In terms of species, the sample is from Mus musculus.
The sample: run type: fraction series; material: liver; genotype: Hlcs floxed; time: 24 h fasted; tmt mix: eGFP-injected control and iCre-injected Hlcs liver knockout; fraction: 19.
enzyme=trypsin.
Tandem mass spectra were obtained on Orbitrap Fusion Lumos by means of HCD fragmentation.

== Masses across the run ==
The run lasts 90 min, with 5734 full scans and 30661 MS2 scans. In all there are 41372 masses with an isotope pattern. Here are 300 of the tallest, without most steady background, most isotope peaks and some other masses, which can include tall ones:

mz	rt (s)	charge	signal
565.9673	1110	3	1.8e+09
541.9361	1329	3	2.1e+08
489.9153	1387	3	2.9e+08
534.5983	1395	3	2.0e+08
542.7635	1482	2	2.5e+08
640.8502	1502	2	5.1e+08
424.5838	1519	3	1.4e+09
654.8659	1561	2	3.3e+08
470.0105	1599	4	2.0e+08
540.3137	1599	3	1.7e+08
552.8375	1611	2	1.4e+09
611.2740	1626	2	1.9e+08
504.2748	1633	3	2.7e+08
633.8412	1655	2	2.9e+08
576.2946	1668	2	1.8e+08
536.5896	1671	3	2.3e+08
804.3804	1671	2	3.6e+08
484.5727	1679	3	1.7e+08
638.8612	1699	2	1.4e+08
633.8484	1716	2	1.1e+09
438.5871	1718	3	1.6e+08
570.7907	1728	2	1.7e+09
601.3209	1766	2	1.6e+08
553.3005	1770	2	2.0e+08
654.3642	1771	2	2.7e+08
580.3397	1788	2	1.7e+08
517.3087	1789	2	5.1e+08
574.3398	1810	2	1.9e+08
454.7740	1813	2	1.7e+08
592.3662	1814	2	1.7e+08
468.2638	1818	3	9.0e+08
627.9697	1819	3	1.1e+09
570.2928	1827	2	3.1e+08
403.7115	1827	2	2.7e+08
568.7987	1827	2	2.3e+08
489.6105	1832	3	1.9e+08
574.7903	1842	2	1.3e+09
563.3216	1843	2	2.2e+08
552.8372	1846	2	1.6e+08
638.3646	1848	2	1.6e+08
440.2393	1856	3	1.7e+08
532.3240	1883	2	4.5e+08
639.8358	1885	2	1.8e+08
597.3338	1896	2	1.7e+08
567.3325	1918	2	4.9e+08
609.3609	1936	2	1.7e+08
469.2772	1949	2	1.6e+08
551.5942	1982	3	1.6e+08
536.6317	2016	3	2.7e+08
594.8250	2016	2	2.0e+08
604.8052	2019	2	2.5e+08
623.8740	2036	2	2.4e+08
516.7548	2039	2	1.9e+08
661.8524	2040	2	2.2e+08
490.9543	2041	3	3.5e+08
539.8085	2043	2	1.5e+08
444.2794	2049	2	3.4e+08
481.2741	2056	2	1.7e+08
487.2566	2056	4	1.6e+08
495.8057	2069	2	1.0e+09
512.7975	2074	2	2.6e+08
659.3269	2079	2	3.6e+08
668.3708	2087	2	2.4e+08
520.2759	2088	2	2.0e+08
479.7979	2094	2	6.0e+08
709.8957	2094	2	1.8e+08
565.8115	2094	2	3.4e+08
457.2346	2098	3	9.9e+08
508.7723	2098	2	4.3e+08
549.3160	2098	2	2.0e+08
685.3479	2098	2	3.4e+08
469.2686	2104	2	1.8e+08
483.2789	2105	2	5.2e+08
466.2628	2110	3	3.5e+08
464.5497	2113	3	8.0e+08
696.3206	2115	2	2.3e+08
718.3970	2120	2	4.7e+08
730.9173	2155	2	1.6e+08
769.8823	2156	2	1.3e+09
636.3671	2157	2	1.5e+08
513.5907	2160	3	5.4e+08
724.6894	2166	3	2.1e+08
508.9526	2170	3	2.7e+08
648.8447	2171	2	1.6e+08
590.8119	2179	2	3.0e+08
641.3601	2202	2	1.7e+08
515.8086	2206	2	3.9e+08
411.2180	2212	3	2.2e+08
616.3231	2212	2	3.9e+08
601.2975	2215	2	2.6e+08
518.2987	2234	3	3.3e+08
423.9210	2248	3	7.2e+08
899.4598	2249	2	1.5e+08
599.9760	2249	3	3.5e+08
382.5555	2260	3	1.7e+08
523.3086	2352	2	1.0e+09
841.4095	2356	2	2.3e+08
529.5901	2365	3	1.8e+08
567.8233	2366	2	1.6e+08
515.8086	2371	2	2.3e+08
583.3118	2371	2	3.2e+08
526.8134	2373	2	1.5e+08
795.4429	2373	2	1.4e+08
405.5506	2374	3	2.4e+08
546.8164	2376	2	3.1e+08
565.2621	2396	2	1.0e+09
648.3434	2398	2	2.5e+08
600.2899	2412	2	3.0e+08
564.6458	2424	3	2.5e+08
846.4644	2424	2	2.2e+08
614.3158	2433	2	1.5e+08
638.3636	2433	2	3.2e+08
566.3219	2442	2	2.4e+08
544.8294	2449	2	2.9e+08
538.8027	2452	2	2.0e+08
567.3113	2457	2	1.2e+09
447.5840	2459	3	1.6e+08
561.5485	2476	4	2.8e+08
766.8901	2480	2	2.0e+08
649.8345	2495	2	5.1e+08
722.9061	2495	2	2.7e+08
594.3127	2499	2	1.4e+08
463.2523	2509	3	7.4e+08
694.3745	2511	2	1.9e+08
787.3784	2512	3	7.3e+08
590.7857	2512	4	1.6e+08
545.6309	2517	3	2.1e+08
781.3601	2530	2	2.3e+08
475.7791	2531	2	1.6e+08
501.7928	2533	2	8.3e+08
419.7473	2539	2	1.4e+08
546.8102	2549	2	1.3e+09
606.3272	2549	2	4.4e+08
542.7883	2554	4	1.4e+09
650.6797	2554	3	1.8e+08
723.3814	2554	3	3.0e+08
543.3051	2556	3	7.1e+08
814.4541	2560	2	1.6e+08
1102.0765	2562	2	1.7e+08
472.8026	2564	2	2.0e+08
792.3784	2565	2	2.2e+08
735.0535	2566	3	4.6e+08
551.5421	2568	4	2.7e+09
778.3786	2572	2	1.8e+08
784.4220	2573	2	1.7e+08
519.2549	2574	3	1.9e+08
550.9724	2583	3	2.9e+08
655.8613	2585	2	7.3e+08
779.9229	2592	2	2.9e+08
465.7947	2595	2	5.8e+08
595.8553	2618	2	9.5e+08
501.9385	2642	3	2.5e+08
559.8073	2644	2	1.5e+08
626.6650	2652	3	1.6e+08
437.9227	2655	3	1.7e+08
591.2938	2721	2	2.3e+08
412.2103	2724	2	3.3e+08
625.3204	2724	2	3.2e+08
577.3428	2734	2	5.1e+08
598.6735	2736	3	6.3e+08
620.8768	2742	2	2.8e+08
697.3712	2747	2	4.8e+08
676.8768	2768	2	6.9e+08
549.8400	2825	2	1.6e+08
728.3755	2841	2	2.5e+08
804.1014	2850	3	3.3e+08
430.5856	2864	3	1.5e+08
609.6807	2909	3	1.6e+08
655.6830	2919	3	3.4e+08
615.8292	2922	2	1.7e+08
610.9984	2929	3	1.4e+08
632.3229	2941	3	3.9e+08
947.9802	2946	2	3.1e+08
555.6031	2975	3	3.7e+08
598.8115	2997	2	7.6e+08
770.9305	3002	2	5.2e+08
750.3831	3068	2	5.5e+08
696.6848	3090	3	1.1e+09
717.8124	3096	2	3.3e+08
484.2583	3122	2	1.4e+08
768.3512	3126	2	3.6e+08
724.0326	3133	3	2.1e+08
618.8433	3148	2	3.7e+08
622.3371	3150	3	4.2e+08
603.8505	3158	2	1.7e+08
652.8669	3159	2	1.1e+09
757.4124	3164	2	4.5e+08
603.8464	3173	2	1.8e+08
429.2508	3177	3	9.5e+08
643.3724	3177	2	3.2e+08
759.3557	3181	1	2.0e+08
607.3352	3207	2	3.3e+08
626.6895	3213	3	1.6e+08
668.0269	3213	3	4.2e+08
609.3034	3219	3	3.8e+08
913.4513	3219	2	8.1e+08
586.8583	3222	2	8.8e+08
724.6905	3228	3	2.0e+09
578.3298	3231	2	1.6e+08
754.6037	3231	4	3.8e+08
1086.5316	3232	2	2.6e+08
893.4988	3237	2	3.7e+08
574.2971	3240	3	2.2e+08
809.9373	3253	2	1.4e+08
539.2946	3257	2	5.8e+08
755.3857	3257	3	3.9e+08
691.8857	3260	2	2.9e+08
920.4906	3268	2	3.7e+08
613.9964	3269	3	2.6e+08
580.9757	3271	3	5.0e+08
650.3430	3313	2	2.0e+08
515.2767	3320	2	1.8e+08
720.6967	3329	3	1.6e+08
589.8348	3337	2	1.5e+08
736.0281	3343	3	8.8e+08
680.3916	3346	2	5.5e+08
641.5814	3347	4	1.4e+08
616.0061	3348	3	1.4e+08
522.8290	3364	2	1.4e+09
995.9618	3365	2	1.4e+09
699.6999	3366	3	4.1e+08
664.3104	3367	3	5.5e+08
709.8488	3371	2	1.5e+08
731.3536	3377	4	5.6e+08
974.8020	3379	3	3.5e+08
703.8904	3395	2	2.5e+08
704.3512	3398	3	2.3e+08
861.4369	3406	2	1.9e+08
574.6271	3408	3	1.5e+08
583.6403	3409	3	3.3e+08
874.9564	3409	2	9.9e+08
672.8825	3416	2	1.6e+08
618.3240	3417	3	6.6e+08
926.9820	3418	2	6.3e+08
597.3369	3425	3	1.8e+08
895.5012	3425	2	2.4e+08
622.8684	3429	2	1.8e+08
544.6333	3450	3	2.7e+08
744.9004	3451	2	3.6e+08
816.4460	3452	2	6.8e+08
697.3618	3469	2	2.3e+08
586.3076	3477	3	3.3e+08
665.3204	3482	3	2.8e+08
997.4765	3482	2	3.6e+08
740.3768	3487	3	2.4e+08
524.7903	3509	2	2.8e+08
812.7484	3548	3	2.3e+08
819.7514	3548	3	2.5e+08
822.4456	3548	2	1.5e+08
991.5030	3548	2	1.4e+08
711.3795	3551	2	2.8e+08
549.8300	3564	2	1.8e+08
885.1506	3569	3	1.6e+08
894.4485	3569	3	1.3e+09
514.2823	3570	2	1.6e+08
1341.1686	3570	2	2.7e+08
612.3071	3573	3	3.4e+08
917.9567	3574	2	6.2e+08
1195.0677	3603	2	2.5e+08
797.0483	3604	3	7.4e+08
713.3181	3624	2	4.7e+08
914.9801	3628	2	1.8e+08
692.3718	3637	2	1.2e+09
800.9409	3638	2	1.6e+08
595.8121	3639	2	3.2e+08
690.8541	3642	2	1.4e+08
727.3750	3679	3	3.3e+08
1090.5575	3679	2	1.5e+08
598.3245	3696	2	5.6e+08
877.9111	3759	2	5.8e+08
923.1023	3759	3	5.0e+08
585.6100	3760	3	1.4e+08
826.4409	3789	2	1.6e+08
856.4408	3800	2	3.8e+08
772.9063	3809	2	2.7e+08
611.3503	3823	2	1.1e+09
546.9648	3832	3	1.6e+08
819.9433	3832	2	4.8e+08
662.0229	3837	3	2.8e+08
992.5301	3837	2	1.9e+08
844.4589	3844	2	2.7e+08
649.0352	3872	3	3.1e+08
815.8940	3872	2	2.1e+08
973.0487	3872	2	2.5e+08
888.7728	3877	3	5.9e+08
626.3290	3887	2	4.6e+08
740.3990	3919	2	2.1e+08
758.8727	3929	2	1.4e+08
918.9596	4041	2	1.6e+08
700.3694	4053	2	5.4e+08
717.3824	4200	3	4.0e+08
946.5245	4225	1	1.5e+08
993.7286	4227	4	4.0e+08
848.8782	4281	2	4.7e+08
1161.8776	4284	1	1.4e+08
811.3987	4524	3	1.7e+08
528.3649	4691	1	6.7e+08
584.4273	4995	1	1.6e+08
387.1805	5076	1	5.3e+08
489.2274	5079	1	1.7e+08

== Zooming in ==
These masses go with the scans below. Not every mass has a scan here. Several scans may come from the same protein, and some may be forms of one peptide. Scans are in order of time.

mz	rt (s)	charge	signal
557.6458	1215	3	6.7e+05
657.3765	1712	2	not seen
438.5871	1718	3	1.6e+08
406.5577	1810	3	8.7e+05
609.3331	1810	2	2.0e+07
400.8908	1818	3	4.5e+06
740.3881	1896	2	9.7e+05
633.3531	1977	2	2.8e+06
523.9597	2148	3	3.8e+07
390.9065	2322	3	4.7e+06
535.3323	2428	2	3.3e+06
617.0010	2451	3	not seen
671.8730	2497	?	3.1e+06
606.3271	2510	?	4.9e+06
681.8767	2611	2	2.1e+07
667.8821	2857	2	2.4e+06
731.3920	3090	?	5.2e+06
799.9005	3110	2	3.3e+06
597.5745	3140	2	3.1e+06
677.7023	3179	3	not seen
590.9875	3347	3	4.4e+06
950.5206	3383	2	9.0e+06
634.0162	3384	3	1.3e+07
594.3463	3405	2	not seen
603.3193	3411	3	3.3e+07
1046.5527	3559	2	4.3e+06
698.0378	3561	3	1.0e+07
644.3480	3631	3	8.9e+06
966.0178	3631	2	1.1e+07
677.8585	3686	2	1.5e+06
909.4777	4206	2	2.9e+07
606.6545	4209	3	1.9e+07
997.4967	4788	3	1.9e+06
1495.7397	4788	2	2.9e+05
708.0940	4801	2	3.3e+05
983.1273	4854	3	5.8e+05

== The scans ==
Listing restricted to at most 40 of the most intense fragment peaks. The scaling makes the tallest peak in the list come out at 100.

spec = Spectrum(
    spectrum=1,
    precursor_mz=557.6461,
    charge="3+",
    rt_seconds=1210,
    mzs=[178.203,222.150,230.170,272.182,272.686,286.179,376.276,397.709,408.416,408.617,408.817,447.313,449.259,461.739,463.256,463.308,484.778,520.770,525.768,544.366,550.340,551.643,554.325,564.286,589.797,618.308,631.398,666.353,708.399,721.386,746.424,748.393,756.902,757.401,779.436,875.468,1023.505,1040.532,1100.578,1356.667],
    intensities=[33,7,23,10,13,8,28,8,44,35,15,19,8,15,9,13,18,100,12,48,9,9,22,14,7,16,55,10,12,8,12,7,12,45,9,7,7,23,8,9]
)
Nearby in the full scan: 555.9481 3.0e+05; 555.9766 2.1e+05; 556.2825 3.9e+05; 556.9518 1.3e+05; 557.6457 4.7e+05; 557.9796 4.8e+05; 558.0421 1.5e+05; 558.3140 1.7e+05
Fragment annotation:
- y1, 376.28
- y2, 447.31
- y3, 544.37
- y3++, 272.69
- y4, 631.40
- y5, 746.42
- y6, 875.47
- y9, 1100.58
- b2++, 222.15
- b3++, 286.18
- b7++, 463.26
- b8, 1040.53
- b8++, 520.77
- b9++, 564.29
- b3-NH3, 554.33
- b5-NH3, 708.40
- b6-NH3, 779.44
- b8-NH3, 1023.51
- p-H2O+++, 551.64
- whole tag, 230.17
Best candidate: (+229.16)-GRQPGAEDSPAK(+229.16)
Match confidence: 0.99
Other candidates: none found

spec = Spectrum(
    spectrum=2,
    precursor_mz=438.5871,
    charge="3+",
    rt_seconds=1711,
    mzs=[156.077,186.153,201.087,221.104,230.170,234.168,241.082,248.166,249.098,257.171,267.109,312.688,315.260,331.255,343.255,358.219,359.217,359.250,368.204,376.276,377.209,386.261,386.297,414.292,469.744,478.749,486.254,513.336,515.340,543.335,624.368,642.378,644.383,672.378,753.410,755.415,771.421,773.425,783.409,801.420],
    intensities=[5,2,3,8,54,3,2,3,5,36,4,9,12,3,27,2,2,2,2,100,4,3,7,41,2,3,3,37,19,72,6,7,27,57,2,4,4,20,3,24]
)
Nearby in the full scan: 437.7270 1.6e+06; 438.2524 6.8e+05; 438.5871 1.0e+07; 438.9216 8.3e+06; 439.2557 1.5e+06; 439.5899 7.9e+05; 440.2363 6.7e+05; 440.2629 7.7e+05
Fragment annotation:
- y1, 376.28
- y2, 513.34
- y2++, 257.17
- y3, 642.38
- y4, 771.42
- y6++, 486.25
- b1, 343.26
- b2, 414.29
- b3, 543.34
- b4, 672.38
- b5, 801.42
- b6++, 469.74
- y1-NH3, 359.25
- y3-H2O, 624.37
- y3-H2O++, 312.69
- y4-H2O, 753.41
- y4-H2O++, 377.21
- b5-H2O, 783.41
- a1, 315.26
- a2, 386.30
- a3, 515.34
- a4, 644.38
- a5, 773.43
- int(AE), 201.09
- int(EH-H2O), 249.10
- int(EH), 267.11
- whole tag, 230.17
Best candidate: (+229.16)-LAEEEHK(+229.16)
Match confidence: 0.99
Other candidates: none found

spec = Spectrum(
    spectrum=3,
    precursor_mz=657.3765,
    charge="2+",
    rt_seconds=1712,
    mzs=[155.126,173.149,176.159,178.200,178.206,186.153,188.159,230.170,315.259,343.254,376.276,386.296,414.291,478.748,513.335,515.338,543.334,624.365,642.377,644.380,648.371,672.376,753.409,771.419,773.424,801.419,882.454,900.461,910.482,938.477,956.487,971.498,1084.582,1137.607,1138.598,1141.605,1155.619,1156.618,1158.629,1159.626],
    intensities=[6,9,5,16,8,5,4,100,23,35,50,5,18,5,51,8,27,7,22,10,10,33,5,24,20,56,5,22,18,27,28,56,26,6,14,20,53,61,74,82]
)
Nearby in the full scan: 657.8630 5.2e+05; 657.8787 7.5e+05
The same neutral mass as scan 2, at another charge and at about the same time. Shared peaks include scan 2's b2, b3, b4, b5, y1, y2, y3 and y4.
Fragment annotation:
- y1, 376.28
- y2, 513.34
- y3, 642.38
- y4, 771.42
- y5, 900.46
- y6, 971.50
- b1, 343.25
- b2, 414.29
- b3, 543.33
- b4, 672.38
- b5, 801.42
- b6, 938.48
- y3-H2O, 624.37
- y4-H2O, 753.41
- y5-H2O, 882.45
- a1, 315.26
- a2, 386.30
- a3, 515.34
- a4, 644.38
- a5, 773.42
- a6, 910.48
- p-H2O++, 648.37
- whole tag, 230.17
Best candidate: (+229.16)-LAEEEHK(+229.16)
Match confidence: 0.99
Other candidates: none found

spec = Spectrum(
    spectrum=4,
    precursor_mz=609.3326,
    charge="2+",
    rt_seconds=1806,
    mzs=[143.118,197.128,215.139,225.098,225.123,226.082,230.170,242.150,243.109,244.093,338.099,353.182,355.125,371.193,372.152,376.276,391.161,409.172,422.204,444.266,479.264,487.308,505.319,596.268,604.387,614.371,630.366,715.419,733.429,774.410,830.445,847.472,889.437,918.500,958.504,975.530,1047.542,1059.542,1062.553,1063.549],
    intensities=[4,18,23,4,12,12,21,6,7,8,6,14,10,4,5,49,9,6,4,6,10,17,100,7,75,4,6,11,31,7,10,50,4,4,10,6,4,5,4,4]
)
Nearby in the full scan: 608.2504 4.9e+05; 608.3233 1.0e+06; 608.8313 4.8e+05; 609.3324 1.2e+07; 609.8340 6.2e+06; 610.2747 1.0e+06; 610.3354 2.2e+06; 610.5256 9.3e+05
Fragment annotation:
- y1, 376.28
- y2, 505.32
- y3, 604.39
- y4, 733.43
- y5, 847.47
- y6, 975.53
- b3, 371.19
- y2-H2O, 487.31
- y4-H2O, 715.42
- y5-NH3, 830.45
- y6-NH3, 958.50
- y6-H2O++, 479.26
- b2-H2O, 225.12
- b3-H2O, 353.18
- b5-H2O, 596.27
- a2, 215.14
- int(NE-H2O), 226.08
- int(LQ), 242.15
- int(QN), 243.11
- int(NE), 244.09
- int(QNE), 372.15
- whole tag, 230.17
Best candidate: ELQNEVEK(+229.16)
Match confidence: 0.99
Other candidates: none found

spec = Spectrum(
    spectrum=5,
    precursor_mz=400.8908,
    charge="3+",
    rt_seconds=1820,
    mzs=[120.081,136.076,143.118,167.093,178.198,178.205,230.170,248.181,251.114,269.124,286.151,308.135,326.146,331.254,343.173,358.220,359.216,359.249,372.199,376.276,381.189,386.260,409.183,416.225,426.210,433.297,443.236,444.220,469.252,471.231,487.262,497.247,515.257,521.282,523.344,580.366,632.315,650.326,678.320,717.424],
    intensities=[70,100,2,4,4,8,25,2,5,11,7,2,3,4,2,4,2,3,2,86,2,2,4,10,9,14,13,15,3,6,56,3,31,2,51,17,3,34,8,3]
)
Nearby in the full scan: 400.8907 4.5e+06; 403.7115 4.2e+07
Fragment annotation:
- y1, 376.28
- y2, 523.34
- b2, 286.15
- b3, 343.17
- b4, 444.22
- b5, 515.26
- b6, 678.32
- y1-NH3, 359.25
- b2-NH3, 269.12
- b3-NH3, 326.15
- b4-H2O, 426.21
- b5-H2O, 497.25
- a4, 416.23
- a5, 487.26
- a6, 650.33
- imm(F), 120.08
- imm(Y), 136.08
- whole tag, 230.17
Best candidate: ERGTAYFK(+229.16)
Match confidence: 0.99
Other candidates: none found

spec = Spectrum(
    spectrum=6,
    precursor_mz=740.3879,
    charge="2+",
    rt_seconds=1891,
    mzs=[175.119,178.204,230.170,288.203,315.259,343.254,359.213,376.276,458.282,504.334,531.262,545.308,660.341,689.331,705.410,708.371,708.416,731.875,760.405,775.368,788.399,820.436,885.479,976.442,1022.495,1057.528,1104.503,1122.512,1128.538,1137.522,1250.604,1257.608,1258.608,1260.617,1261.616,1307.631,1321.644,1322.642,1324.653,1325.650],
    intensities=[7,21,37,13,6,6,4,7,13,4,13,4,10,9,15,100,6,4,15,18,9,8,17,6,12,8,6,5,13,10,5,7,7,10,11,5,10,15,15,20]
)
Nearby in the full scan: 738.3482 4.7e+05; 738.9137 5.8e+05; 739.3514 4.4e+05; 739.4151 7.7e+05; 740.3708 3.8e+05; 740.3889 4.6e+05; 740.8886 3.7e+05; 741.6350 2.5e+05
Fragment annotation:
- y1, 376.28
- y2, 504.33
- y4, 705.41
- y5, 820.44
- y7, 1022.50
- y8, 1137.52
- b1, 343.25
- b2, 458.28
- b3, 545.31
- b4, 660.34
- b5, 775.37
- b7, 976.44
- b8, 1104.50
- a1, 315.26
- p-NH3++, 731.88
- whole tag, 230.17
Best candidate: (+229.16)-LDSDDSNQK(+229.16)
Match confidence: 0.99
Other candidates: none found

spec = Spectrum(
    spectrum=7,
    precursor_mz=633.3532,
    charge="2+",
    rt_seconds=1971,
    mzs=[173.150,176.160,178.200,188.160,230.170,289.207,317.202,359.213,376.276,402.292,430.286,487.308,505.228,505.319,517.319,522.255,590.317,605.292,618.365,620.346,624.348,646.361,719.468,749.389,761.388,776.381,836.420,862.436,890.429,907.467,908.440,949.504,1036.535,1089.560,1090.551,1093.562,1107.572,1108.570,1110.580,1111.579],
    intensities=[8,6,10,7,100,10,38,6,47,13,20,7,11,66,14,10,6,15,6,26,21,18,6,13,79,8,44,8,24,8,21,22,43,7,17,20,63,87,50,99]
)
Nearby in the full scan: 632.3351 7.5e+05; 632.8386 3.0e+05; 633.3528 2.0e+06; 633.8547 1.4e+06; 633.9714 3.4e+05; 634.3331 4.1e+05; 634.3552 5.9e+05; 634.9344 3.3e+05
Fragment annotation:
- y1, 376.28
- y2, 505.32
- y3, 620.35
- y4, 749.39
- y5, 836.42
- y6, 949.50
- b1, 317.20
- b2, 430.29
- b3, 517.32
- b4, 646.36
- b5, 761.39
- b6, 890.43
- y2-H2O, 487.31
- a1, 289.21
- a2, 402.29
- a4, 618.37
- a6, 862.44
- p-H2O++, 624.35
- whole tag, 230.17
Best candidate: (+229.16)-SLSEDEK(+229.16)
Match confidence: 0.99
Other candidates: none found

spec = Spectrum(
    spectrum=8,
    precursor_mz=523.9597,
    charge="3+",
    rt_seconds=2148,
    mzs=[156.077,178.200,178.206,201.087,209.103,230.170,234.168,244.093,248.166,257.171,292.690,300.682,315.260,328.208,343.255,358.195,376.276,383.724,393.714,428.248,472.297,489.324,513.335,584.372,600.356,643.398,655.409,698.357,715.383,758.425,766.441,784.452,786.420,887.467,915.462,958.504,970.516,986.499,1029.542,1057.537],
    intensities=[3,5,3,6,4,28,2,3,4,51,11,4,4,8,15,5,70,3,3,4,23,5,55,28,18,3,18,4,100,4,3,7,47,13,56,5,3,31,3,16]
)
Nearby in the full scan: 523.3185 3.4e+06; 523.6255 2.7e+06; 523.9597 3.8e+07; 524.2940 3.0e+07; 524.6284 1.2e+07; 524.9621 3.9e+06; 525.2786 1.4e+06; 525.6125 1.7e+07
Fragment annotation:
- y1, 376.28
- y2, 513.34
- y2++, 257.17
- y3, 584.37
- y3++, 292.69
- y4, 655.41
- y4++, 328.21
- y5, 784.45
- y6++, 428.25
- y7, 970.52
- b1, 343.26
- b2, 472.30
- b3, 600.36
- b4, 715.38
- b5, 786.42
- b6, 915.46
- b7, 986.50
- b8, 1057.54
- y5-H2O, 766.44
- y5-H2O++, 383.72
- b4-NH3, 698.36
- a1, 315.26
- a5, 758.43
- a6, 887.47
- a7, 958.50
- a8, 1029.54
- int(AE), 201.09
- int(AH), 209.10
- int(QD), 244.09
- whole tag, 230.17
Best candidate: (+229.16)-LEQDAEAAHK(+229.16)
Match confidence: 0.99
Other candidates: none found

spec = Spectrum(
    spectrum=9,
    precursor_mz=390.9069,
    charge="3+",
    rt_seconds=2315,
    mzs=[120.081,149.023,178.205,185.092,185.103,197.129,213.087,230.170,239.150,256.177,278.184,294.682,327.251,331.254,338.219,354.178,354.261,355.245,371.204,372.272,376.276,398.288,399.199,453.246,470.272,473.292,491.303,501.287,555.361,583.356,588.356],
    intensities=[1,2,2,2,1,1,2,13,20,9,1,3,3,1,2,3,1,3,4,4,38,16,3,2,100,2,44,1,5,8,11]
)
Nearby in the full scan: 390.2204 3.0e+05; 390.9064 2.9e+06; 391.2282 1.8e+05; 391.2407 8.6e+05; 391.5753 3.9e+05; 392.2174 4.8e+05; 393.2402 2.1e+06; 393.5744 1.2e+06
Fragment annotation:
- y1, 376.28
- y2, 491.30
- y3, 588.36
- y3++, 294.68
- b2, 256.18
- b3, 355.25
- b4, 470.27
- b5, 583.36
- y2-H2O, 473.29
- b2-NH3, 239.15
- b2-NH3++, 120.08
- b3-NH3, 338.22
- b4-NH3, 453.25
- a3, 327.25
- a5, 555.36
- int(PD-CO), 185.09
- int(PD), 213.09
- int(RVD), 371.20
- whole tag, 230.17
Best candidate: VRVDLPDK(+229.16)
Match confidence: 0.99
Other candidates: none found

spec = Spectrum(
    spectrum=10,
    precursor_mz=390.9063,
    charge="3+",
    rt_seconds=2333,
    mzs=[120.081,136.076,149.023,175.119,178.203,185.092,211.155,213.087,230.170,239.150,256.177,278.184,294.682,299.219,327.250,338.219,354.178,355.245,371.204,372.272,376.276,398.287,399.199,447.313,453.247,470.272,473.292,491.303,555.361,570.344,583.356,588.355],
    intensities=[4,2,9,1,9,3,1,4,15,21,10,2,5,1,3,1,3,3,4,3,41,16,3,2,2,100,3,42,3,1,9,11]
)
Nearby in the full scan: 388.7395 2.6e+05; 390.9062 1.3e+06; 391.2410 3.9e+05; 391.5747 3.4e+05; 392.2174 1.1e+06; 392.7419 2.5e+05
The same precursor as scan 9 and at about the same time. Shared peaks include that scan's b2, b3, b4, b5, y1, y2, y3 and y3++.
Fragment annotation:
- y1, 376.28
- y2, 491.30
- y3, 588.36
- y3++, 294.68
- b2, 256.18
- b3, 355.25
- b4, 470.27
- b5, 583.36
- y2-H2O, 473.29
- y3-H2O, 570.34
- b2-NH3, 239.15
- b2-NH3++, 120.08
- b3-NH3, 338.22
- b4-NH3, 453.25
- a3, 327.25
- a5, 555.36
- int(PD-CO), 185.09
- int(PD), 213.09
- int(RVD), 371.20
- whole tag, 230.17
Best candidate: VRVDLPDK(+229.16)
Match confidence: 0.99
Other candidates: none found

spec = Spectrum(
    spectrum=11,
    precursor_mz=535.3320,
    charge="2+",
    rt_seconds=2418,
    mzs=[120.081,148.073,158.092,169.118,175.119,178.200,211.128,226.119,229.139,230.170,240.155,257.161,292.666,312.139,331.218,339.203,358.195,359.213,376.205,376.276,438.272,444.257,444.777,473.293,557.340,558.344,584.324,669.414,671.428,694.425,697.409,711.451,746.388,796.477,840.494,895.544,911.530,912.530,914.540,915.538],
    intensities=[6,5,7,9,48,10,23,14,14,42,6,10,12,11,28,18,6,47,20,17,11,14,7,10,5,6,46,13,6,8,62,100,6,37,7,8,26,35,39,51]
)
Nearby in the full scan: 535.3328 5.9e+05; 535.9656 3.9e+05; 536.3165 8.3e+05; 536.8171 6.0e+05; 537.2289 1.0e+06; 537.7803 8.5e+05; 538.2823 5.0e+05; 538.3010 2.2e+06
Fragment annotation:
- y1, 175.12
- y6, 711.45
- b1, 359.21
- b3, 584.32
- b4, 697.41
- b5, 796.48
- b6, 895.54
- y1-NH3, 158.09
- y2-NH3, 257.16
- y6-NH3, 694.43
- a1, 331.22
- a4, 669.41
- int(PQ), 226.12
- int(PQL), 339.20
- int(PQLV), 438.27
- whole tag, 230.17
Best candidate: (+229.16)-EPQLVVR
Match confidence: 0.99
Other candidates: none found

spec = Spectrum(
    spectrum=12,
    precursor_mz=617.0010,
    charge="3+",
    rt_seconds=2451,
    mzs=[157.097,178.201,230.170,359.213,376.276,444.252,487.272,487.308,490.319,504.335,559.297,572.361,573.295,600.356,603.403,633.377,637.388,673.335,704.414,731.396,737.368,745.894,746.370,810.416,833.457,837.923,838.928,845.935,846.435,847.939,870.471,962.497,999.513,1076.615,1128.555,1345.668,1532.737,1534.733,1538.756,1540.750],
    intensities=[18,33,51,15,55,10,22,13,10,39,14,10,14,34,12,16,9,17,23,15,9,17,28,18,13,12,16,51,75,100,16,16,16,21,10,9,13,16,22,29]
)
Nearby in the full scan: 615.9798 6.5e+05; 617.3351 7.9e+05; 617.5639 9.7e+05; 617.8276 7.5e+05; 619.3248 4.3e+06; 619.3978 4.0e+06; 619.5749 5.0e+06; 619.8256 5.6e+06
Fragment annotation:
- y1, 376.28
- y2, 504.34
- y3, 633.38
- y4, 704.41
- y5, 833.46
- y6, 962.50
- y10++, 745.89
- b1, 359.21
- b2, 487.27
- b3, 600.36
- b4, 731.40
- b5++, 444.25
- b7++, 573.30
- b9, 1345.67
- b9++, 673.34
- b10++, 737.37
- y2-NH3, 487.31
- b5-NH3, 870.47
- b6-NH3, 999.51
- b7-NH3, 1128.56
- a3, 572.36
- whole tag, 230.17
Best candidate: (+229.16)-EQLMREEAEQK(+229.16)
Match confidence: 0.99
Other candidates: none found

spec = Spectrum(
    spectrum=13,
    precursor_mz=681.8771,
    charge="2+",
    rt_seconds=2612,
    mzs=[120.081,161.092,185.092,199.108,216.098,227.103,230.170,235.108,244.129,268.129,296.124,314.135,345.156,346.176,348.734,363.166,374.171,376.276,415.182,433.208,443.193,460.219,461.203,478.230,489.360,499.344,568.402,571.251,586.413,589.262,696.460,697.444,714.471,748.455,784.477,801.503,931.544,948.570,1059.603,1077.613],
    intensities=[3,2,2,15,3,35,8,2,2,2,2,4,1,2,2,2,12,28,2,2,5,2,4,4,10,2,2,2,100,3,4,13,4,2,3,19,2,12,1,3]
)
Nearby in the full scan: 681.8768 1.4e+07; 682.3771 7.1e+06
Fragment annotation:
- y1, 376.28
- y2, 489.36
- y3, 586.41
- y4, 714.47
- y5, 801.50
- y6, 948.57
- y7, 1077.61
- b4, 415.18
- y3-H2O, 568.40
- y4-H2O, 696.46
- y4-NH3, 697.44
- y5-NH3, 784.48
- y6-NH3, 931.54
- y7-H2O, 1059.60
- b3-H2O, 268.13
- a2, 161.09
- int(SP), 185.09
- int(PE-CO), 199.11
- int(SQ), 216.10
- int(PE), 227.10
- int(FS), 235.11
- int(SPE-H2O), 296.12
- int(SPE), 314.14
- int(FSQ-H2O), 345.16
- int(FSQ), 363.17
- int(PEF), 374.17
- int(FSQP), 460.22
- int(SPEF), 461.20
- int(PEFSQ), 589.26
- imm(F), 120.08
- whole tag, 230.17
Best candidate: TSPEFSQPLK(+229.16)
Match confidence: 0.95
Other candidates: none found

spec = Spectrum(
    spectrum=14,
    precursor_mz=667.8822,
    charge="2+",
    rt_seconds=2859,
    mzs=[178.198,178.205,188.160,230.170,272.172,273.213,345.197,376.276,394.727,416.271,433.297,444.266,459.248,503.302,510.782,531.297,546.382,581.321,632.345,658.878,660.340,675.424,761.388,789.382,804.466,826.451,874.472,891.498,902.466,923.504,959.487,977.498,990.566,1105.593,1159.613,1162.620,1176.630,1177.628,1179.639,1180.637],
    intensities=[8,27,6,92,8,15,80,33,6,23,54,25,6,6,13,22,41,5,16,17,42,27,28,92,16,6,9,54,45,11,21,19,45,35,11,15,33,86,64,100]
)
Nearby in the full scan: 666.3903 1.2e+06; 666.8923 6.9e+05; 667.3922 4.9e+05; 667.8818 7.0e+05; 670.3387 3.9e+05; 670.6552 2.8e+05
Fragment annotation:
- y1, 376.28
- y2, 433.30
- y3, 546.38
- y4, 675.42
- y5, 804.47
- y6, 891.50
- y7, 990.57
- b1, 345.20
- b2, 444.27
- b3, 531.30
- b4, 660.34
- b5, 789.38
- b6, 902.47
- b7, 959.49
- y6-NH3, 874.47
- a2, 416.27
- a3, 503.30
- a4, 632.35
- a5, 761.39
- p-H2O++, 658.88
- whole tag, 230.17
Best candidate: (+229.16)-DVSEELGK(+229.16)
Match confidence: 0.99
Other candidates: none found

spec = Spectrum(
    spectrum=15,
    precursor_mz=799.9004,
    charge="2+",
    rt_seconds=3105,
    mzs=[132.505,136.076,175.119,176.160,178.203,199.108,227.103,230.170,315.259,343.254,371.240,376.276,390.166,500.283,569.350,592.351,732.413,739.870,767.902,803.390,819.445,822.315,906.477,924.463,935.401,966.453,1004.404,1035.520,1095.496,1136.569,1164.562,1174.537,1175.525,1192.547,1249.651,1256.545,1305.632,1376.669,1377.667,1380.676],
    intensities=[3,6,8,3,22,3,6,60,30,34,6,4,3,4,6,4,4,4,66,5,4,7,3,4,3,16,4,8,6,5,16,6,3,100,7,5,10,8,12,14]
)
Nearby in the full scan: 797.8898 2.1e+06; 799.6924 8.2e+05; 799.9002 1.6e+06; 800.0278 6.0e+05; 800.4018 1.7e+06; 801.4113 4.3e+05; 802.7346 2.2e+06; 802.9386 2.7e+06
Fragment annotation:
- y1, 175.12
- y10, 1256.55
- b1, 343.25
- b3, 569.35
- b4, 732.41
- b5, 819.45
- b6, 906.48
- b7, 1035.52
- b8, 1164.56
- y3-CH4SO, 371.24
- y4-CH4SO, 500.28
- y7-CH4SO, 803.39
- y8-CH4SO, 966.45
- y9-CH4SO, 1095.50
- y10-CH4SO, 1192.55
- a1, 315.26
- a8, 1136.57
- p-CH4SO++, 767.90
- int(PEY), 390.17
- imm(Y), 136.08
- whole tag, 230.17
Best candidate: (+229.16)-LPEYSSEEIM(+15.99)R
Match confidence: 0.99
Other candidates: none found

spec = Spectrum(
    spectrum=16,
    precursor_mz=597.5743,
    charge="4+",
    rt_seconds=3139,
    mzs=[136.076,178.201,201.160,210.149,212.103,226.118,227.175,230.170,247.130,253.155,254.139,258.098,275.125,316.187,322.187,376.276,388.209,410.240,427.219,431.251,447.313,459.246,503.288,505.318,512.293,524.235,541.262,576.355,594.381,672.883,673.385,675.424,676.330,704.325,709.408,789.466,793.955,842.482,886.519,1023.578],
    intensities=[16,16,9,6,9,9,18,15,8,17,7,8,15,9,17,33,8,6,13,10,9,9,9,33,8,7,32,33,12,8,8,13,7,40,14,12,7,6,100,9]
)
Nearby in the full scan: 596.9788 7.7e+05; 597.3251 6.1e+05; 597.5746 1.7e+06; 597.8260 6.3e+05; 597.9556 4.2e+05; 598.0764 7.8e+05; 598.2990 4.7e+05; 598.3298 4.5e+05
Fragment annotation: nothing assigned
Best candidate: no reliable match

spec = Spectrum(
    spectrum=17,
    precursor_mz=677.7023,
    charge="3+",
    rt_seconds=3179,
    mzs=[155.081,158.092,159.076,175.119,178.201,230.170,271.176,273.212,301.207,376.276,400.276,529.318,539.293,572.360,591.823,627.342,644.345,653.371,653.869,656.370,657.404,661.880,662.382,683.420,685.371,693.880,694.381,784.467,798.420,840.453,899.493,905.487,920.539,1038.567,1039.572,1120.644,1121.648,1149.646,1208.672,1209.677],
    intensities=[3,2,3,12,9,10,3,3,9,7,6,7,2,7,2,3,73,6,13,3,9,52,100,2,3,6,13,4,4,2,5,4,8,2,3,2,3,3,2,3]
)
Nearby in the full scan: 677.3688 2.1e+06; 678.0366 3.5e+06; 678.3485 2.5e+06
Fragment annotation:
- y1, 175.12
- y12++, 693.88
- b1, 301.21
- b2, 400.28
- b3, 529.32
- b4, 644.35
- b6, 798.42
- b9++, 591.82
- y1-NH3, 158.09
- y2-NH3, 271.18
- y6-CH4SO, 683.42
- y7-CH4SO, 784.47
- y8-CH4SO, 899.49
- y12-CH4SO++, 661.88
- y12-NH3++, 685.37
- a1, 273.21
- int(PGIRD), 539.29
- whole tag, 230.17
- y12-CH4SO++ 13C, 662.38
- y12++ 13C, 694.38
Best candidate: (+229.16)-AVEDPGIRDTM(+15.99)LQALR selected as M+1
Match confidence: 0.90
Other candidates: none found

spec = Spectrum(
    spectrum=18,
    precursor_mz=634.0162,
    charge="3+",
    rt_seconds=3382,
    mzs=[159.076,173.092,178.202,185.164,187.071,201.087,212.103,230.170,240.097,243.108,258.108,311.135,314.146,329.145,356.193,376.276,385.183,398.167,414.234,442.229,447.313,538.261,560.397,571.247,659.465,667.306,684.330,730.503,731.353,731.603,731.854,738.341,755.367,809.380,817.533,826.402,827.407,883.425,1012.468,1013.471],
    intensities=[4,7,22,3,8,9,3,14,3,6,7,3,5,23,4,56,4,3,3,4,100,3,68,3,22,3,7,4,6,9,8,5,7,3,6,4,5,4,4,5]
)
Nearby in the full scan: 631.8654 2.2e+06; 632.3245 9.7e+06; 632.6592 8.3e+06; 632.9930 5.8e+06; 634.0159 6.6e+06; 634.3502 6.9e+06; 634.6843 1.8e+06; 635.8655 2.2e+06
Fragment annotation:
- y1, 376.28
- y2, 447.31
- y3, 560.40
- y4, 659.47
- y5, 730.50
- y6, 817.53
- b2, 201.09
- b3, 329.15
- b4, 442.23
- b6, 684.33
- b7, 755.37
- b8, 826.40
- b9, 883.43
- b10, 1012.47
- b3-H2O, 311.14
- b5-H2O, 538.26
- b6-NH3, 667.31
- b7-NH3, 738.34
- b8-NH3, 809.38
- a2, 173.09
- a4, 414.23
- int(AS), 159.08
- int(GE), 187.07
- int(EQ-H2O), 240.10
- int(NQ), 243.11
- int(EQ), 258.11
- int(NQA), 314.15
- int(QIN), 356.19
- int(NQAA), 385.18
- whole tag, 230.17
- b10 13C, 1013.47
Best candidate: AEQINQAAGEASAVLAK(+229.16)
Match confidence: 0.99
Other candidates: none found

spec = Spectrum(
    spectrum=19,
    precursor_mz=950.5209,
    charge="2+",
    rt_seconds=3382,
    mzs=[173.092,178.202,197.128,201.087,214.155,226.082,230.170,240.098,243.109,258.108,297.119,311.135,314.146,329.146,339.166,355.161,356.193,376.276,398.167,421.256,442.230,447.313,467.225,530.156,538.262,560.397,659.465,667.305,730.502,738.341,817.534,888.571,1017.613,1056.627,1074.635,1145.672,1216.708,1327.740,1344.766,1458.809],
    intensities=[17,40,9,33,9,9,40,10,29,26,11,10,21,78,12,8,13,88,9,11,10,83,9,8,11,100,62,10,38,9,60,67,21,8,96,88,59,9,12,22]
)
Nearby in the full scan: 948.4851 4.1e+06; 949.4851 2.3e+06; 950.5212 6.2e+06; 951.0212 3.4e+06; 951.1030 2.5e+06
Same neutral mass as scan 18, at another charge and at about the same time. Recurring here: that scan's b3, b4, y1, y2, y3, y4, y5 and y6.
Fragment annotation:
- y1, 376.28
- y2, 447.31
- y3, 560.40
- y4, 659.47
- y5, 730.50
- y6, 817.53
- y7, 888.57
- y8, 1017.61
- y9, 1074.64
- y10, 1145.67
- y11, 1216.71
- y12, 1344.77
- y13, 1458.81
- b2, 201.09
- b3, 329.15
- b4, 442.23
- y9-H2O, 1056.63
- y12-NH3, 1327.74
- b3-H2O, 311.14
- b5-H2O, 538.26
- b6-NH3, 667.31
- b7-NH3, 738.34
- a2, 173.09
- int(EQ-H2O), 240.10
- int(NQ), 243.11
- int(EQ), 258.11
- int(NQA), 314.15
- int(QIN), 356.19
- whole tag, 230.17
Best candidate: AEQINQAAGEASAVLAK(+229.16)
Match confidence: 0.99
Other candidates: none found

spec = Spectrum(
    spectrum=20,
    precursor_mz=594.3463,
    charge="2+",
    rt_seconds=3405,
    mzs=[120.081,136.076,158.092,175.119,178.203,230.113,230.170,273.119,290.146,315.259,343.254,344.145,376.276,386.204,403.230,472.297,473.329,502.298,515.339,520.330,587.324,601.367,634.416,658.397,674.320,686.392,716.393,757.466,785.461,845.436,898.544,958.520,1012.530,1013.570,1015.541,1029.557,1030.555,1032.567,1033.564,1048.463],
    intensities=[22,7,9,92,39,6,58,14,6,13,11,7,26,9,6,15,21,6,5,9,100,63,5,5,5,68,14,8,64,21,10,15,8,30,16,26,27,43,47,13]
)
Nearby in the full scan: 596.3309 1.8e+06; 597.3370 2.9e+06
Fragment annotation:
- y1, 175.12
- y2, 290.15
- y3, 403.23
- y4, 502.30
- y5, 601.37
- y6, 716.39
- y7, 845.44
- b1, 343.25
- b2, 472.30
- b3, 587.32
- b4, 686.39
- b5, 785.46
- b6, 898.54
- b7, 1013.57
- y1-NH3, 158.09
- y2-NH3, 273.12
- y3-NH3, 386.20
- a1, 315.26
- a4, 658.40
- a5, 757.47
- int(EDV), 344.15
- whole tag, 230.17
Best candidate: (+229.16)-LEDVVIDR
Match confidence: 0.99
Other candidates: none found

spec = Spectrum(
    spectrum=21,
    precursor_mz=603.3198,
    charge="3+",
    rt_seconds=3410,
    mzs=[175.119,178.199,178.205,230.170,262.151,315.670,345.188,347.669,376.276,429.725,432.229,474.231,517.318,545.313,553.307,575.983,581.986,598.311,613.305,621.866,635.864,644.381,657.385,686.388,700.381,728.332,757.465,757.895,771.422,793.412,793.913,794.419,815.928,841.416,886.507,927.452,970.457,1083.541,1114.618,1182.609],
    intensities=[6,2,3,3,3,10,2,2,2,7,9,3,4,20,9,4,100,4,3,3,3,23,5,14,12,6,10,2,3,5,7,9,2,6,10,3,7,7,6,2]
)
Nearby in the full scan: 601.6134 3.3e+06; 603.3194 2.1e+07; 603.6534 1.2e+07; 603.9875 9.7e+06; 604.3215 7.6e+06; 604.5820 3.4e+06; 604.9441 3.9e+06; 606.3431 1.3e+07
Fragment annotation:
- y1, 175.12
- y2, 262.15
- y5++, 347.67
- b2, 432.23
- b3, 545.31
- b4, 644.38
- b5, 757.47
- b6, 886.51
- b8, 1114.62
- b9++, 635.86
- b10++, 700.38
- y3-CH4SO, 345.19
- y4-CH4SO, 474.23
- y5-CH4SO++, 315.67
- a3, 517.32
- p-CH4SO+++, 581.99
- whole tag, 230.17
Best candidate: (+229.16)-DSIVLELDREM(+15.99)SR
Match confidence: 0.99
Other candidates: none found

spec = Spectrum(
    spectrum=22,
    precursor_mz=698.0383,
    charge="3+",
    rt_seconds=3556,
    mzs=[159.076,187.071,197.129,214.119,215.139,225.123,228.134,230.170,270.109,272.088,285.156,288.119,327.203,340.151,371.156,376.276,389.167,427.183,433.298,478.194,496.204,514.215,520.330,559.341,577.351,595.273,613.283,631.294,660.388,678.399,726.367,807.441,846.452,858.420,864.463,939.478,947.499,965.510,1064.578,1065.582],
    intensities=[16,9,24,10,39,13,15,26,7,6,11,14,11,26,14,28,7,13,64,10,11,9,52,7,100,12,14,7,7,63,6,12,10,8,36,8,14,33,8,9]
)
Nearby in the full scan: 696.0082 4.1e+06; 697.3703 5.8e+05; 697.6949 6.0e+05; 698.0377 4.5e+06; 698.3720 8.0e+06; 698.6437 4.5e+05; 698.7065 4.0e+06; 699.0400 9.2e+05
Fragment annotation:
- y1, 376.28
- y2, 433.30
- y3, 520.33
- y4, 577.35
- y5, 678.40
- y6, 807.44
- y7, 864.46
- y8, 965.51
- y9, 1064.58
- b6, 631.29
- b8, 858.42
- y4-H2O, 559.34
- y5-H2O, 660.39
- y7-H2O, 846.45
- y8-H2O, 947.50
- b2-H2O, 225.12
- b3-H2O, 340.15
- b4-H2O, 427.18
- b5-H2O, 514.22
- b6-H2O, 613.28
- b7-H2O, 726.37
- b9-H2O, 939.48
- a2, 215.14
- int(TG), 159.08
- int(GE), 187.07
- int(NV), 214.12
- int(LN), 228.13
- int(TGE-H2O), 270.11
- int(NVA), 285.16
- int(TGE), 288.12
- int(VLN), 327.20
- int(DSSV), 389.17
- whole tag, 230.17
- y9 13C, 1065.58
Best candidate: EIDSSVLNVAVTGETGSGK(+229.16)
Match confidence: 0.99
Other candidates: none found

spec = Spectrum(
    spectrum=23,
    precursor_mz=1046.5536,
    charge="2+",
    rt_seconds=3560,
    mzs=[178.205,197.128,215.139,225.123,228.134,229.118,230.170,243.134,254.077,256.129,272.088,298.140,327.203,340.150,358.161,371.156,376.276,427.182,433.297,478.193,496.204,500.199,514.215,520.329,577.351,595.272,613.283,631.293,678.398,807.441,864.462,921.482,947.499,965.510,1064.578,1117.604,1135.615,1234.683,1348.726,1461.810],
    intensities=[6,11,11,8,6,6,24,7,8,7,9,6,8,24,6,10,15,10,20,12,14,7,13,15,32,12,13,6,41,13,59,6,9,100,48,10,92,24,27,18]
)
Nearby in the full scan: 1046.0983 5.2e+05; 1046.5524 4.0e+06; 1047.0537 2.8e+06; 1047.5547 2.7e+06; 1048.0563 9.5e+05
The same neutral mass as scan 22, in a different charge state and at about the same time. Shared peaks include scan 22's y2, y3, y4, y5, y6, y7, y8 and y9.
Fragment annotation:
- y1, 376.28
- y2, 433.30
- y3, 520.33
- y4, 577.35
- y5, 678.40
- y6, 807.44
- y7, 864.46
- y8, 965.51
- y9, 1064.58
- y10, 1135.62
- y11, 1234.68
- y12, 1348.73
- y13, 1461.81
- b2, 243.13
- b3, 358.16
- b6, 631.29
- y8-H2O, 947.50
- y10-H2O, 1117.60
- b2-H2O, 225.12
- b3-H2O, 340.15
- b4-H2O, 427.18
- b5-H2O, 514.22
- b6-H2O, 613.28
- a2, 215.14
- int(LN), 228.13
- int(ID), 229.12
- int(VLN), 327.20
- whole tag, 230.17
Best candidate: EIDSSVLNVAVTGETGSGK(+229.16)
Match confidence: 0.99
Other candidates: none found

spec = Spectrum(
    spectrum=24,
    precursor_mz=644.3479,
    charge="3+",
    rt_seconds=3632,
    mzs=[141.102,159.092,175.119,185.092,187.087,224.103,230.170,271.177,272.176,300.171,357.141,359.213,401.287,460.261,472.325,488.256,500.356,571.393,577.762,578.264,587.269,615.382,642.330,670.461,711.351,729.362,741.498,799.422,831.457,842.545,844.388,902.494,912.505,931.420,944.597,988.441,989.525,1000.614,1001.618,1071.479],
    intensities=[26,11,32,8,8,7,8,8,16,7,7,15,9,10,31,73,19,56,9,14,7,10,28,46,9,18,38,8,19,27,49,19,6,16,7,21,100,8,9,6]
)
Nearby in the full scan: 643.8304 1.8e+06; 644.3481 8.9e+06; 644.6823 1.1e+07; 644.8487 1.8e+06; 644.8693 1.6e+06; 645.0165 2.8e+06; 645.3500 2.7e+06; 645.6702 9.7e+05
Fragment annotation:
- y1, 175.12
- y3, 401.29
- y4, 472.33
- y5, 571.39
- y6, 670.46
- y7, 741.50
- y8, 842.55
- y10, 1000.61
- b1, 359.21
- b2, 488.26
- b4, 642.33
- b5, 729.36
- b6, 844.39
- b7, 931.42
- b8, 988.44
- y2-NH3, 271.18
- b5-H2O, 711.35
- b9-H2O, 1071.48
- a2, 460.26
- int(PGSD), 357.14
- whole tag, 230.17
- y10 13C, 1001.62
Best candidate: (+229.16)-EEPGSDSGTTAVVALIR
Match confidence: 0.99
Other candidates: none found

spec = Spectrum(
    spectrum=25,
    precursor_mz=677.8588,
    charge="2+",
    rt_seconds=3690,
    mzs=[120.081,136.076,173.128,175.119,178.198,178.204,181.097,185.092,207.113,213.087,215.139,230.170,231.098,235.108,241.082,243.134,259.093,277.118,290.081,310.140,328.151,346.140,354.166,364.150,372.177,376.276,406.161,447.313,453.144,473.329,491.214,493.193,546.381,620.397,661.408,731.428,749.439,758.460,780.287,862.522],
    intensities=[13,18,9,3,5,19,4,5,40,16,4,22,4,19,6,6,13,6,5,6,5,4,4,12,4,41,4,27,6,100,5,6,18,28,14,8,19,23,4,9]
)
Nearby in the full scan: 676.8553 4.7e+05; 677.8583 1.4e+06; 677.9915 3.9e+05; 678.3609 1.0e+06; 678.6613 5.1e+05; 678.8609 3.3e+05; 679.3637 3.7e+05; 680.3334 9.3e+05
Fragment annotation:
- y1, 376.28
- y2, 473.33
- y3, 620.40
- y4, 749.44
- y5, 862.52
- b2, 235.11
- b3, 364.15
- b4, 493.19
- y4-H2O, 731.43
- b3-H2O, 346.14
- a2, 207.11
- int(EL-CO), 215.14
- int(EE-CO), 231.10
- int(EE-H2O), 241.08
- int(EL), 243.13
- int(EE), 259.09
- int(FE), 277.12
- int(EEL-H2O), 354.17
- int(EEL), 372.18
- int(FEE), 406.16
- imm(F), 120.08
- whole tag, 230.17
Best candidate: SFEELEFPK(+229.16)
Match confidence: 0.99
Other candidates: none found

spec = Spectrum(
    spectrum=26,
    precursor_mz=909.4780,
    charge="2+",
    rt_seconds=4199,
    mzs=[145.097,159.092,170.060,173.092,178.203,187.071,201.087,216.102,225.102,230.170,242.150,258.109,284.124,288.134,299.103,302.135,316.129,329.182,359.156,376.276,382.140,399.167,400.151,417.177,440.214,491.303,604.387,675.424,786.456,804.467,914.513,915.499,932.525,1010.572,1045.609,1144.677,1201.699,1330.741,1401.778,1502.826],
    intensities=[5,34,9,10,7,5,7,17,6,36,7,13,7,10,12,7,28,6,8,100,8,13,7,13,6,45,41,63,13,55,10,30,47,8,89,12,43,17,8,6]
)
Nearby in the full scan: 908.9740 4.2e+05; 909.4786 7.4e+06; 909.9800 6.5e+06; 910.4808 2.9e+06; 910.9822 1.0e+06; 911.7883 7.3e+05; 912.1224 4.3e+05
Fragment annotation:
- y1, 376.28
- y2, 491.30
- y3, 604.39
- y4, 675.42
- y5, 804.47
- y6, 932.53
- y7, 1045.61
- y8, 1144.68
- y9, 1201.70
- y10, 1330.74
- y11, 1401.78
- y12, 1502.83
- b2, 316.13
- b3, 417.18
- y5-H2O, 786.46
- y6-H2O, 914.51
- y6-NH3, 915.50
- b3-H2O, 399.17
- a2, 288.13
- int(TA-CO), 145.10
- int(TA), 173.09
- int(EG), 187.07
- int(AE), 201.09
- int(LQ), 242.15
- int(QE), 258.11
- int(ETA-H2O), 284.12
- int(ETA), 302.14
- int(TAEG), 359.16
- imm(W), 159.09
- whole tag, 230.17
Best candidate: WETAEGVLQEALDK(+229.16)
Match confidence: 0.99
Other candidates: none found

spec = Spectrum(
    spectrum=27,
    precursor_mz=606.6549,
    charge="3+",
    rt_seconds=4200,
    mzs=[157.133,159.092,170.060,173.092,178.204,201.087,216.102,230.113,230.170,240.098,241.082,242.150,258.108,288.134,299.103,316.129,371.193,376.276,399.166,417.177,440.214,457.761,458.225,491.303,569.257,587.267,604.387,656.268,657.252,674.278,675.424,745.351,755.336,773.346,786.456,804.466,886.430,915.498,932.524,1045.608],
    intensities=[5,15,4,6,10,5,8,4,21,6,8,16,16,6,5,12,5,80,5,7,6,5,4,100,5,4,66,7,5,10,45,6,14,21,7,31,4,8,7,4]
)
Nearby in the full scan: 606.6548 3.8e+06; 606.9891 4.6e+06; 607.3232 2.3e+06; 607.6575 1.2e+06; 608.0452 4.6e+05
Same neutral mass as scan 26, at another charge and at about the same time. Recurring here: that scan's b3, y1, y2, y3, y4, y5, y6 and y7.
Fragment annotation:
- y1, 376.28
- y2, 491.30
- y3, 604.39
- y4, 675.42
- y5, 804.47
- y6, 932.52
- y7, 1045.61
- b2, 316.13
- b3, 417.18
- b6, 674.28
- b7, 773.35
- b8, 886.43
- y5-H2O, 786.46
- y6-NH3, 915.50
- y6-H2O++, 457.76
- b3-H2O, 399.17
- b6-H2O, 656.27
- b7-H2O, 755.34
- a2, 288.13
- a7, 745.35
- int(TA), 173.09
- int(AE), 201.09
- int(QE-CO), 230.11
- int(QE-H2O), 240.10
- int(LQ), 242.15
- int(QE), 258.11
- int(LQE), 371.19
- imm(W), 159.09
- whole tag, 230.17
Best candidate: WETAEGVLQEALDK(+229.16)
Match confidence: 0.99
Other candidates: none found

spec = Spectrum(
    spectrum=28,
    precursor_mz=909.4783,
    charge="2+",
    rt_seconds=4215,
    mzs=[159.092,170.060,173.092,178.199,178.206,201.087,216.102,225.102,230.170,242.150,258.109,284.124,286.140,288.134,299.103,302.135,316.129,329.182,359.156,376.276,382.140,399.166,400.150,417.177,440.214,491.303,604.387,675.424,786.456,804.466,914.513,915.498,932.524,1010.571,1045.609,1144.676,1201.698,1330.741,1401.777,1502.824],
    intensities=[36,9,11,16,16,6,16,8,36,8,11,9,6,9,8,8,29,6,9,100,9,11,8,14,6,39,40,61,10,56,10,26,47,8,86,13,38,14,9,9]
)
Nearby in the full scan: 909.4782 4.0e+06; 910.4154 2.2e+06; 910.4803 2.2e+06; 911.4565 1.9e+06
The same precursor as scan 26 and at about the same time. Shared peaks include scan 26's y5, y6, y7, y8, y9, y10, y11 and y12.
Fragment annotation:
- y1, 376.28
- y2, 491.30
- y3, 604.39
- y4, 675.42
- y5, 804.47
- y6, 932.52
- y7, 1045.61
- y8, 1144.68
- y9, 1201.70
- y10, 1330.74
- y11, 1401.78
- y12, 1502.82
- b2, 316.13
- b3, 417.18
- y5-H2O, 786.46
- y6-H2O, 914.51
- y6-NH3, 915.50
- b3-H2O, 399.17
- a2, 288.13
- int(TA), 173.09
- int(AE), 201.09
- int(LQ), 242.15
- int(QE), 258.11
- int(ETA-H2O), 284.12
- int(EGV), 286.14
- int(ETA), 302.14
- int(TAEG), 359.16
- imm(W), 159.09
- whole tag, 230.17
Best candidate: WETAEGVLQEALDK(+229.16)
Match confidence: 0.99
Other candidates: none found

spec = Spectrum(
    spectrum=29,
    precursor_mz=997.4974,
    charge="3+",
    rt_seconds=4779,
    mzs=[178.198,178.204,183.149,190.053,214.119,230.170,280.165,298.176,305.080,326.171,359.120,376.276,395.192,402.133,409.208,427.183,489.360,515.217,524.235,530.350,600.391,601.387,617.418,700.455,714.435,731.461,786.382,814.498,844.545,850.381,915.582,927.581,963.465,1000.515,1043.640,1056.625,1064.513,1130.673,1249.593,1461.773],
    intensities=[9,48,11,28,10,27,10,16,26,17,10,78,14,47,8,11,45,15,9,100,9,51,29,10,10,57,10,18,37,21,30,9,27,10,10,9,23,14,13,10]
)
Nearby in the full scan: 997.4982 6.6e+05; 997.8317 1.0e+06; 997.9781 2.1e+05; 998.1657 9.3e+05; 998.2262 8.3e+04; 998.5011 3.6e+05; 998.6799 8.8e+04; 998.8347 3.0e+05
Fragment annotation:
- y1, 376.28
- y2, 489.36
- y3, 617.42
- y4, 731.46
- y5, 844.55
- y6, 915.58
- y7, 1043.64
- y8, 1130.67
- y11, 1461.77
- b1, 190.05
- b2, 305.08
- b3, 402.13
- b4, 515.22
- y3-NH3, 600.39
- y4-NH3, 714.44
- int(PLS-H2O), 280.17
- int(PLS), 298.18
- int(DPL), 326.17
- int(QDD), 359.12
- whole tag, 230.17
Best candidate: (+42.01)-M(+15.99)DPLSELQDDLTLDDTSQALNQLK(+229.16)
Match confidence: 0.99
Other candidates: none found
Probably mixed in: (+229.16)-EEM(+15.99)SQLTGQNSGDVNVEINVAPGK(+229.16) (3+, m/z 997.51): y3 530.35, y4 601.39, y5 700.46, y6 814.50, b5 850.38, y7 927.58, b6 963.47, y8 1056.63, b7 1064.51, b9 1249.59

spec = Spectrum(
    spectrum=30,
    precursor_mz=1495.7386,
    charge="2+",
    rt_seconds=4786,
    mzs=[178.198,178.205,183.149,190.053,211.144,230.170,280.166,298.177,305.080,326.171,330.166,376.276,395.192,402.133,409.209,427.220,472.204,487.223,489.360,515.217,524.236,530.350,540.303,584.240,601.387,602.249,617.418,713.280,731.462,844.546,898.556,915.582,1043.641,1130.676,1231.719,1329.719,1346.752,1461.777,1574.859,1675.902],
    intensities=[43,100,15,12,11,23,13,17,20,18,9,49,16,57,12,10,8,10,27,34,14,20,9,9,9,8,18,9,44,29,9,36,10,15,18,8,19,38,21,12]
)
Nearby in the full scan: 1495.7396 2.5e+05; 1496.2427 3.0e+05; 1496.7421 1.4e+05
The same neutral mass as scan 29, in a different charge state and at about the same time. Shared peaks include scan 29's y2, y3, y4, y5, y6, y7, y8 and y11.
Fragment annotation:
- y1, 376.28
- y2, 489.36
- y3, 617.42
- y4, 731.46
- y5, 844.55
- y6, 915.58
- y7, 1043.64
- y8, 1130.68
- y9, 1231.72
- y10, 1346.75
- y11, 1461.78
- y12, 1574.86
- y13, 1675.90
- b1, 190.05
- b2, 305.08
- b3, 402.13
- b4, 515.22
- b5, 602.25
- y6-NH3, 898.56
- y10-NH3, 1329.72
- b5-H2O, 584.24
- b6-H2O, 713.28
- a4, 487.22
- int(PL-CO), 183.15
- int(PL), 211.14
- int(PLS-H2O), 280.17
- int(PLS), 298.18
- int(DPL), 326.17
- int(LSE), 330.17
- int(PLSE), 427.22
- int(LQDD), 472.20
- int(PLSEL), 540.30
- whole tag, 230.17
Best candidate: (+42.01)-M(+15.99)DPLSELQDDLTLDDTSQALNQLK(+229.16)
Match confidence: 0.99
Other candidates: none found

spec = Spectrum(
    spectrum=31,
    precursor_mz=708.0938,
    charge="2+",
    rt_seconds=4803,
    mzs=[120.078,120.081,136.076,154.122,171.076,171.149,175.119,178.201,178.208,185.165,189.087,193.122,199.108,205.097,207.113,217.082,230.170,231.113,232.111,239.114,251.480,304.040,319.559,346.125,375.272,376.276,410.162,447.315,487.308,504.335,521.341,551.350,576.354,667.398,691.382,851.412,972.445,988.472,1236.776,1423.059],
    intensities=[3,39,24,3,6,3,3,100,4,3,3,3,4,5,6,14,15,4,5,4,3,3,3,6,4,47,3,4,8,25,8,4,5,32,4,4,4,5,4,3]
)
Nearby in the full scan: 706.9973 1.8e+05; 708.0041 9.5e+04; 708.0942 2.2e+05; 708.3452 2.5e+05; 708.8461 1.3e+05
Fragment annotation: nothing assigned
Best candidate: none found

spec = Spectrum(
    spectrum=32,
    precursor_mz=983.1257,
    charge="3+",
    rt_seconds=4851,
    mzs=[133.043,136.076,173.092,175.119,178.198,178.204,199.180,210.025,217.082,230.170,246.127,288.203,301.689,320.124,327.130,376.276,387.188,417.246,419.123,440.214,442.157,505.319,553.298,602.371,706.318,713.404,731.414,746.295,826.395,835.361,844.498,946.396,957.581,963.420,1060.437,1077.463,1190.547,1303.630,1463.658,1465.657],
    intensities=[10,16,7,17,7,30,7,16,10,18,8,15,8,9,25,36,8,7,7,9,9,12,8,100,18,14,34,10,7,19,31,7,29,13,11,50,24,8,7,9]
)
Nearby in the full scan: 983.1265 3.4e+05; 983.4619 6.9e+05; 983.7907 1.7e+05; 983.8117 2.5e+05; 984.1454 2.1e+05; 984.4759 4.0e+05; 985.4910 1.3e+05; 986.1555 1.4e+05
Fragment annotation:
- y1, 175.12
- y2, 288.20
- y3, 417.25
- y5, 706.32
- y6, 835.36
- y7, 963.42
- y8, 1077.46
- y9, 1190.55
- y10, 1303.63
- y11, 1463.66
- b2, 173.09
- b4, 387.19
- b8, 826.40
- y7-NH3, 946.40
- y8-NH3, 1060.44
- int(DPN), 327.13
- int(EC(+57.02)E), 419.12
- int(PNDI), 440.21
- int(DPND), 442.16
- int(PNDIL), 553.30
- imm(C(cam)), 133.04
Best candidate: ATVDPNDILSELSEC(+57.02)LINQEC(+57.02)EEIR
Match confidence: 0.99
Other candidates: none found

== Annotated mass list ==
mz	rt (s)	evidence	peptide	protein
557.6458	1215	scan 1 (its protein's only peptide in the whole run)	(+229.16)-GRQPGAEDSPAK(+229.16)	Sgpp1 (rests on one peptide)
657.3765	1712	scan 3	(+229.16)-LAEEEHK(+229.16)	Fkbp4
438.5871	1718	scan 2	(+229.16)-LAEEEHK(+229.16)	Fkbp4
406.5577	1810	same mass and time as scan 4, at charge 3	ELQNEVEK(+229.16)	Pabpn1
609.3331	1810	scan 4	ELQNEVEK(+229.16)	Pabpn1
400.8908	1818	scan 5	ERGTAYFK(+229.16)	Fkbp4
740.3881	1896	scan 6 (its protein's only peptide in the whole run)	(+229.16)-LDSDDSNQK(+229.16)	Ubap1 (rests on one peptide)
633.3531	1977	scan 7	(+229.16)-SLSEDEK(+229.16)	Hectd1
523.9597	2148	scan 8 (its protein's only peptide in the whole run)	(+229.16)-LEQDAEAAHK(+229.16)	Prodh2 (rests on one peptide)
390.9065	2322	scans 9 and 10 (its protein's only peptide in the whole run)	VRVDLPDK(+229.16)	Ube2h (rests on one peptide)
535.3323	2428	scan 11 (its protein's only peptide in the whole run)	(+229.16)-EPQLVVR	Alkbh3 (rests on one peptide)
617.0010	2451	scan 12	(+229.16)-EQLMREEAEQK(+229.16)	Caprin1
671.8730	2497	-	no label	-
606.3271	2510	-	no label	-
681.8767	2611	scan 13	TSPEFSQPLK(+229.16)	Tmx1
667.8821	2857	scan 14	(+229.16)-DVSEELGK(+229.16)	Rigi
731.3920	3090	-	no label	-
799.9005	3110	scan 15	(+229.16)-LPEYSSEEIM(+15.99)R	Hectd1
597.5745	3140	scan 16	no label	-
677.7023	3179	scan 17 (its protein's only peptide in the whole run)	(+229.16)-AVEDPGIRDTM(+15.99)LQALR selected as M+1	Gcn1 (rests on one peptide)
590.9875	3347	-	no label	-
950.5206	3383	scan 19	AEQINQAAGEASAVLAK(+229.16)	Stoml2
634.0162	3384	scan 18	AEQINQAAGEASAVLAK(+229.16)	Stoml2
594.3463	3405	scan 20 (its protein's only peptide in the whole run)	(+229.16)-LEDVVIDR	Mertk (rests on one peptide)
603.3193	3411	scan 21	(+229.16)-DSIVLELDREM(+15.99)SR	Cope
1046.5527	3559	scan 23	EIDSSVLNVAVTGETGSGK(+229.16)	Iigp1
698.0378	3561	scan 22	EIDSSVLNVAVTGETGSGK(+229.16)	Iigp1
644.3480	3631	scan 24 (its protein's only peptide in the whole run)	(+229.16)-EEPGSDSGTTAVVALIR	Ppm1g (rests on one peptide)
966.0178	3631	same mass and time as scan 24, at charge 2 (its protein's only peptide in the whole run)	(+229.16)-EEPGSDSGTTAVVALIR	Ppm1g (rests on one peptide)
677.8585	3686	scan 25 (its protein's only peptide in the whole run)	SFEELEFPK(+229.16)	Phkb (rests on one peptide)
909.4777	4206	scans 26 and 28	WETAEGVLQEALDK(+229.16)	Cope
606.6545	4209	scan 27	WETAEGVLQEALDK(+229.16)	Cope
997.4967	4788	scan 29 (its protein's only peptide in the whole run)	(+42.01)-M(+15.99)DPLSELQDDLTLDDTSQALNQLK(+229.16)	Arhgap1 (rests on one peptide)
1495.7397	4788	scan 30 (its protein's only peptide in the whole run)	(+42.01)-M(+15.99)DPLSELQDDLTLDDTSQALNQLK(+229.16)	Arhgap1 (rests on one peptide)
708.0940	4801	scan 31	no label	-
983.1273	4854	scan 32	ATVDPNDILSELSEC(+57.02)LINQEC(+57.02)EEIR	Rigi

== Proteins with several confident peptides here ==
- Scans 2, 3 and 5: 2 peptides of Peptidyl-prolyl cis-trans isomerase FKBP4 (Fkbp4, P30416). These scans cover residues 275-282 and 418-424 of its 458 residues.
- Scans 7 and 15: 2 peptides of E3 ubiquitin-protein ligase HECTD1 (Hectd1, Q69ZR2). These scans cover residues 2383-2389 and 2593-2603 of its 2618 residues.
- Scans 14 and 32: 2 peptides of Antiviral innate immune response receptor RIG-I (Rigi, Q6Q899). These scans cover residues 116-140 and 489-496 of its 926 residues.
- Scans 21, 26, 27 and 28: 2 peptides of Coatomer subunit epsilon (Cope, O89079). These scans cover residues 98-110 and 232-245 of its 308 residues.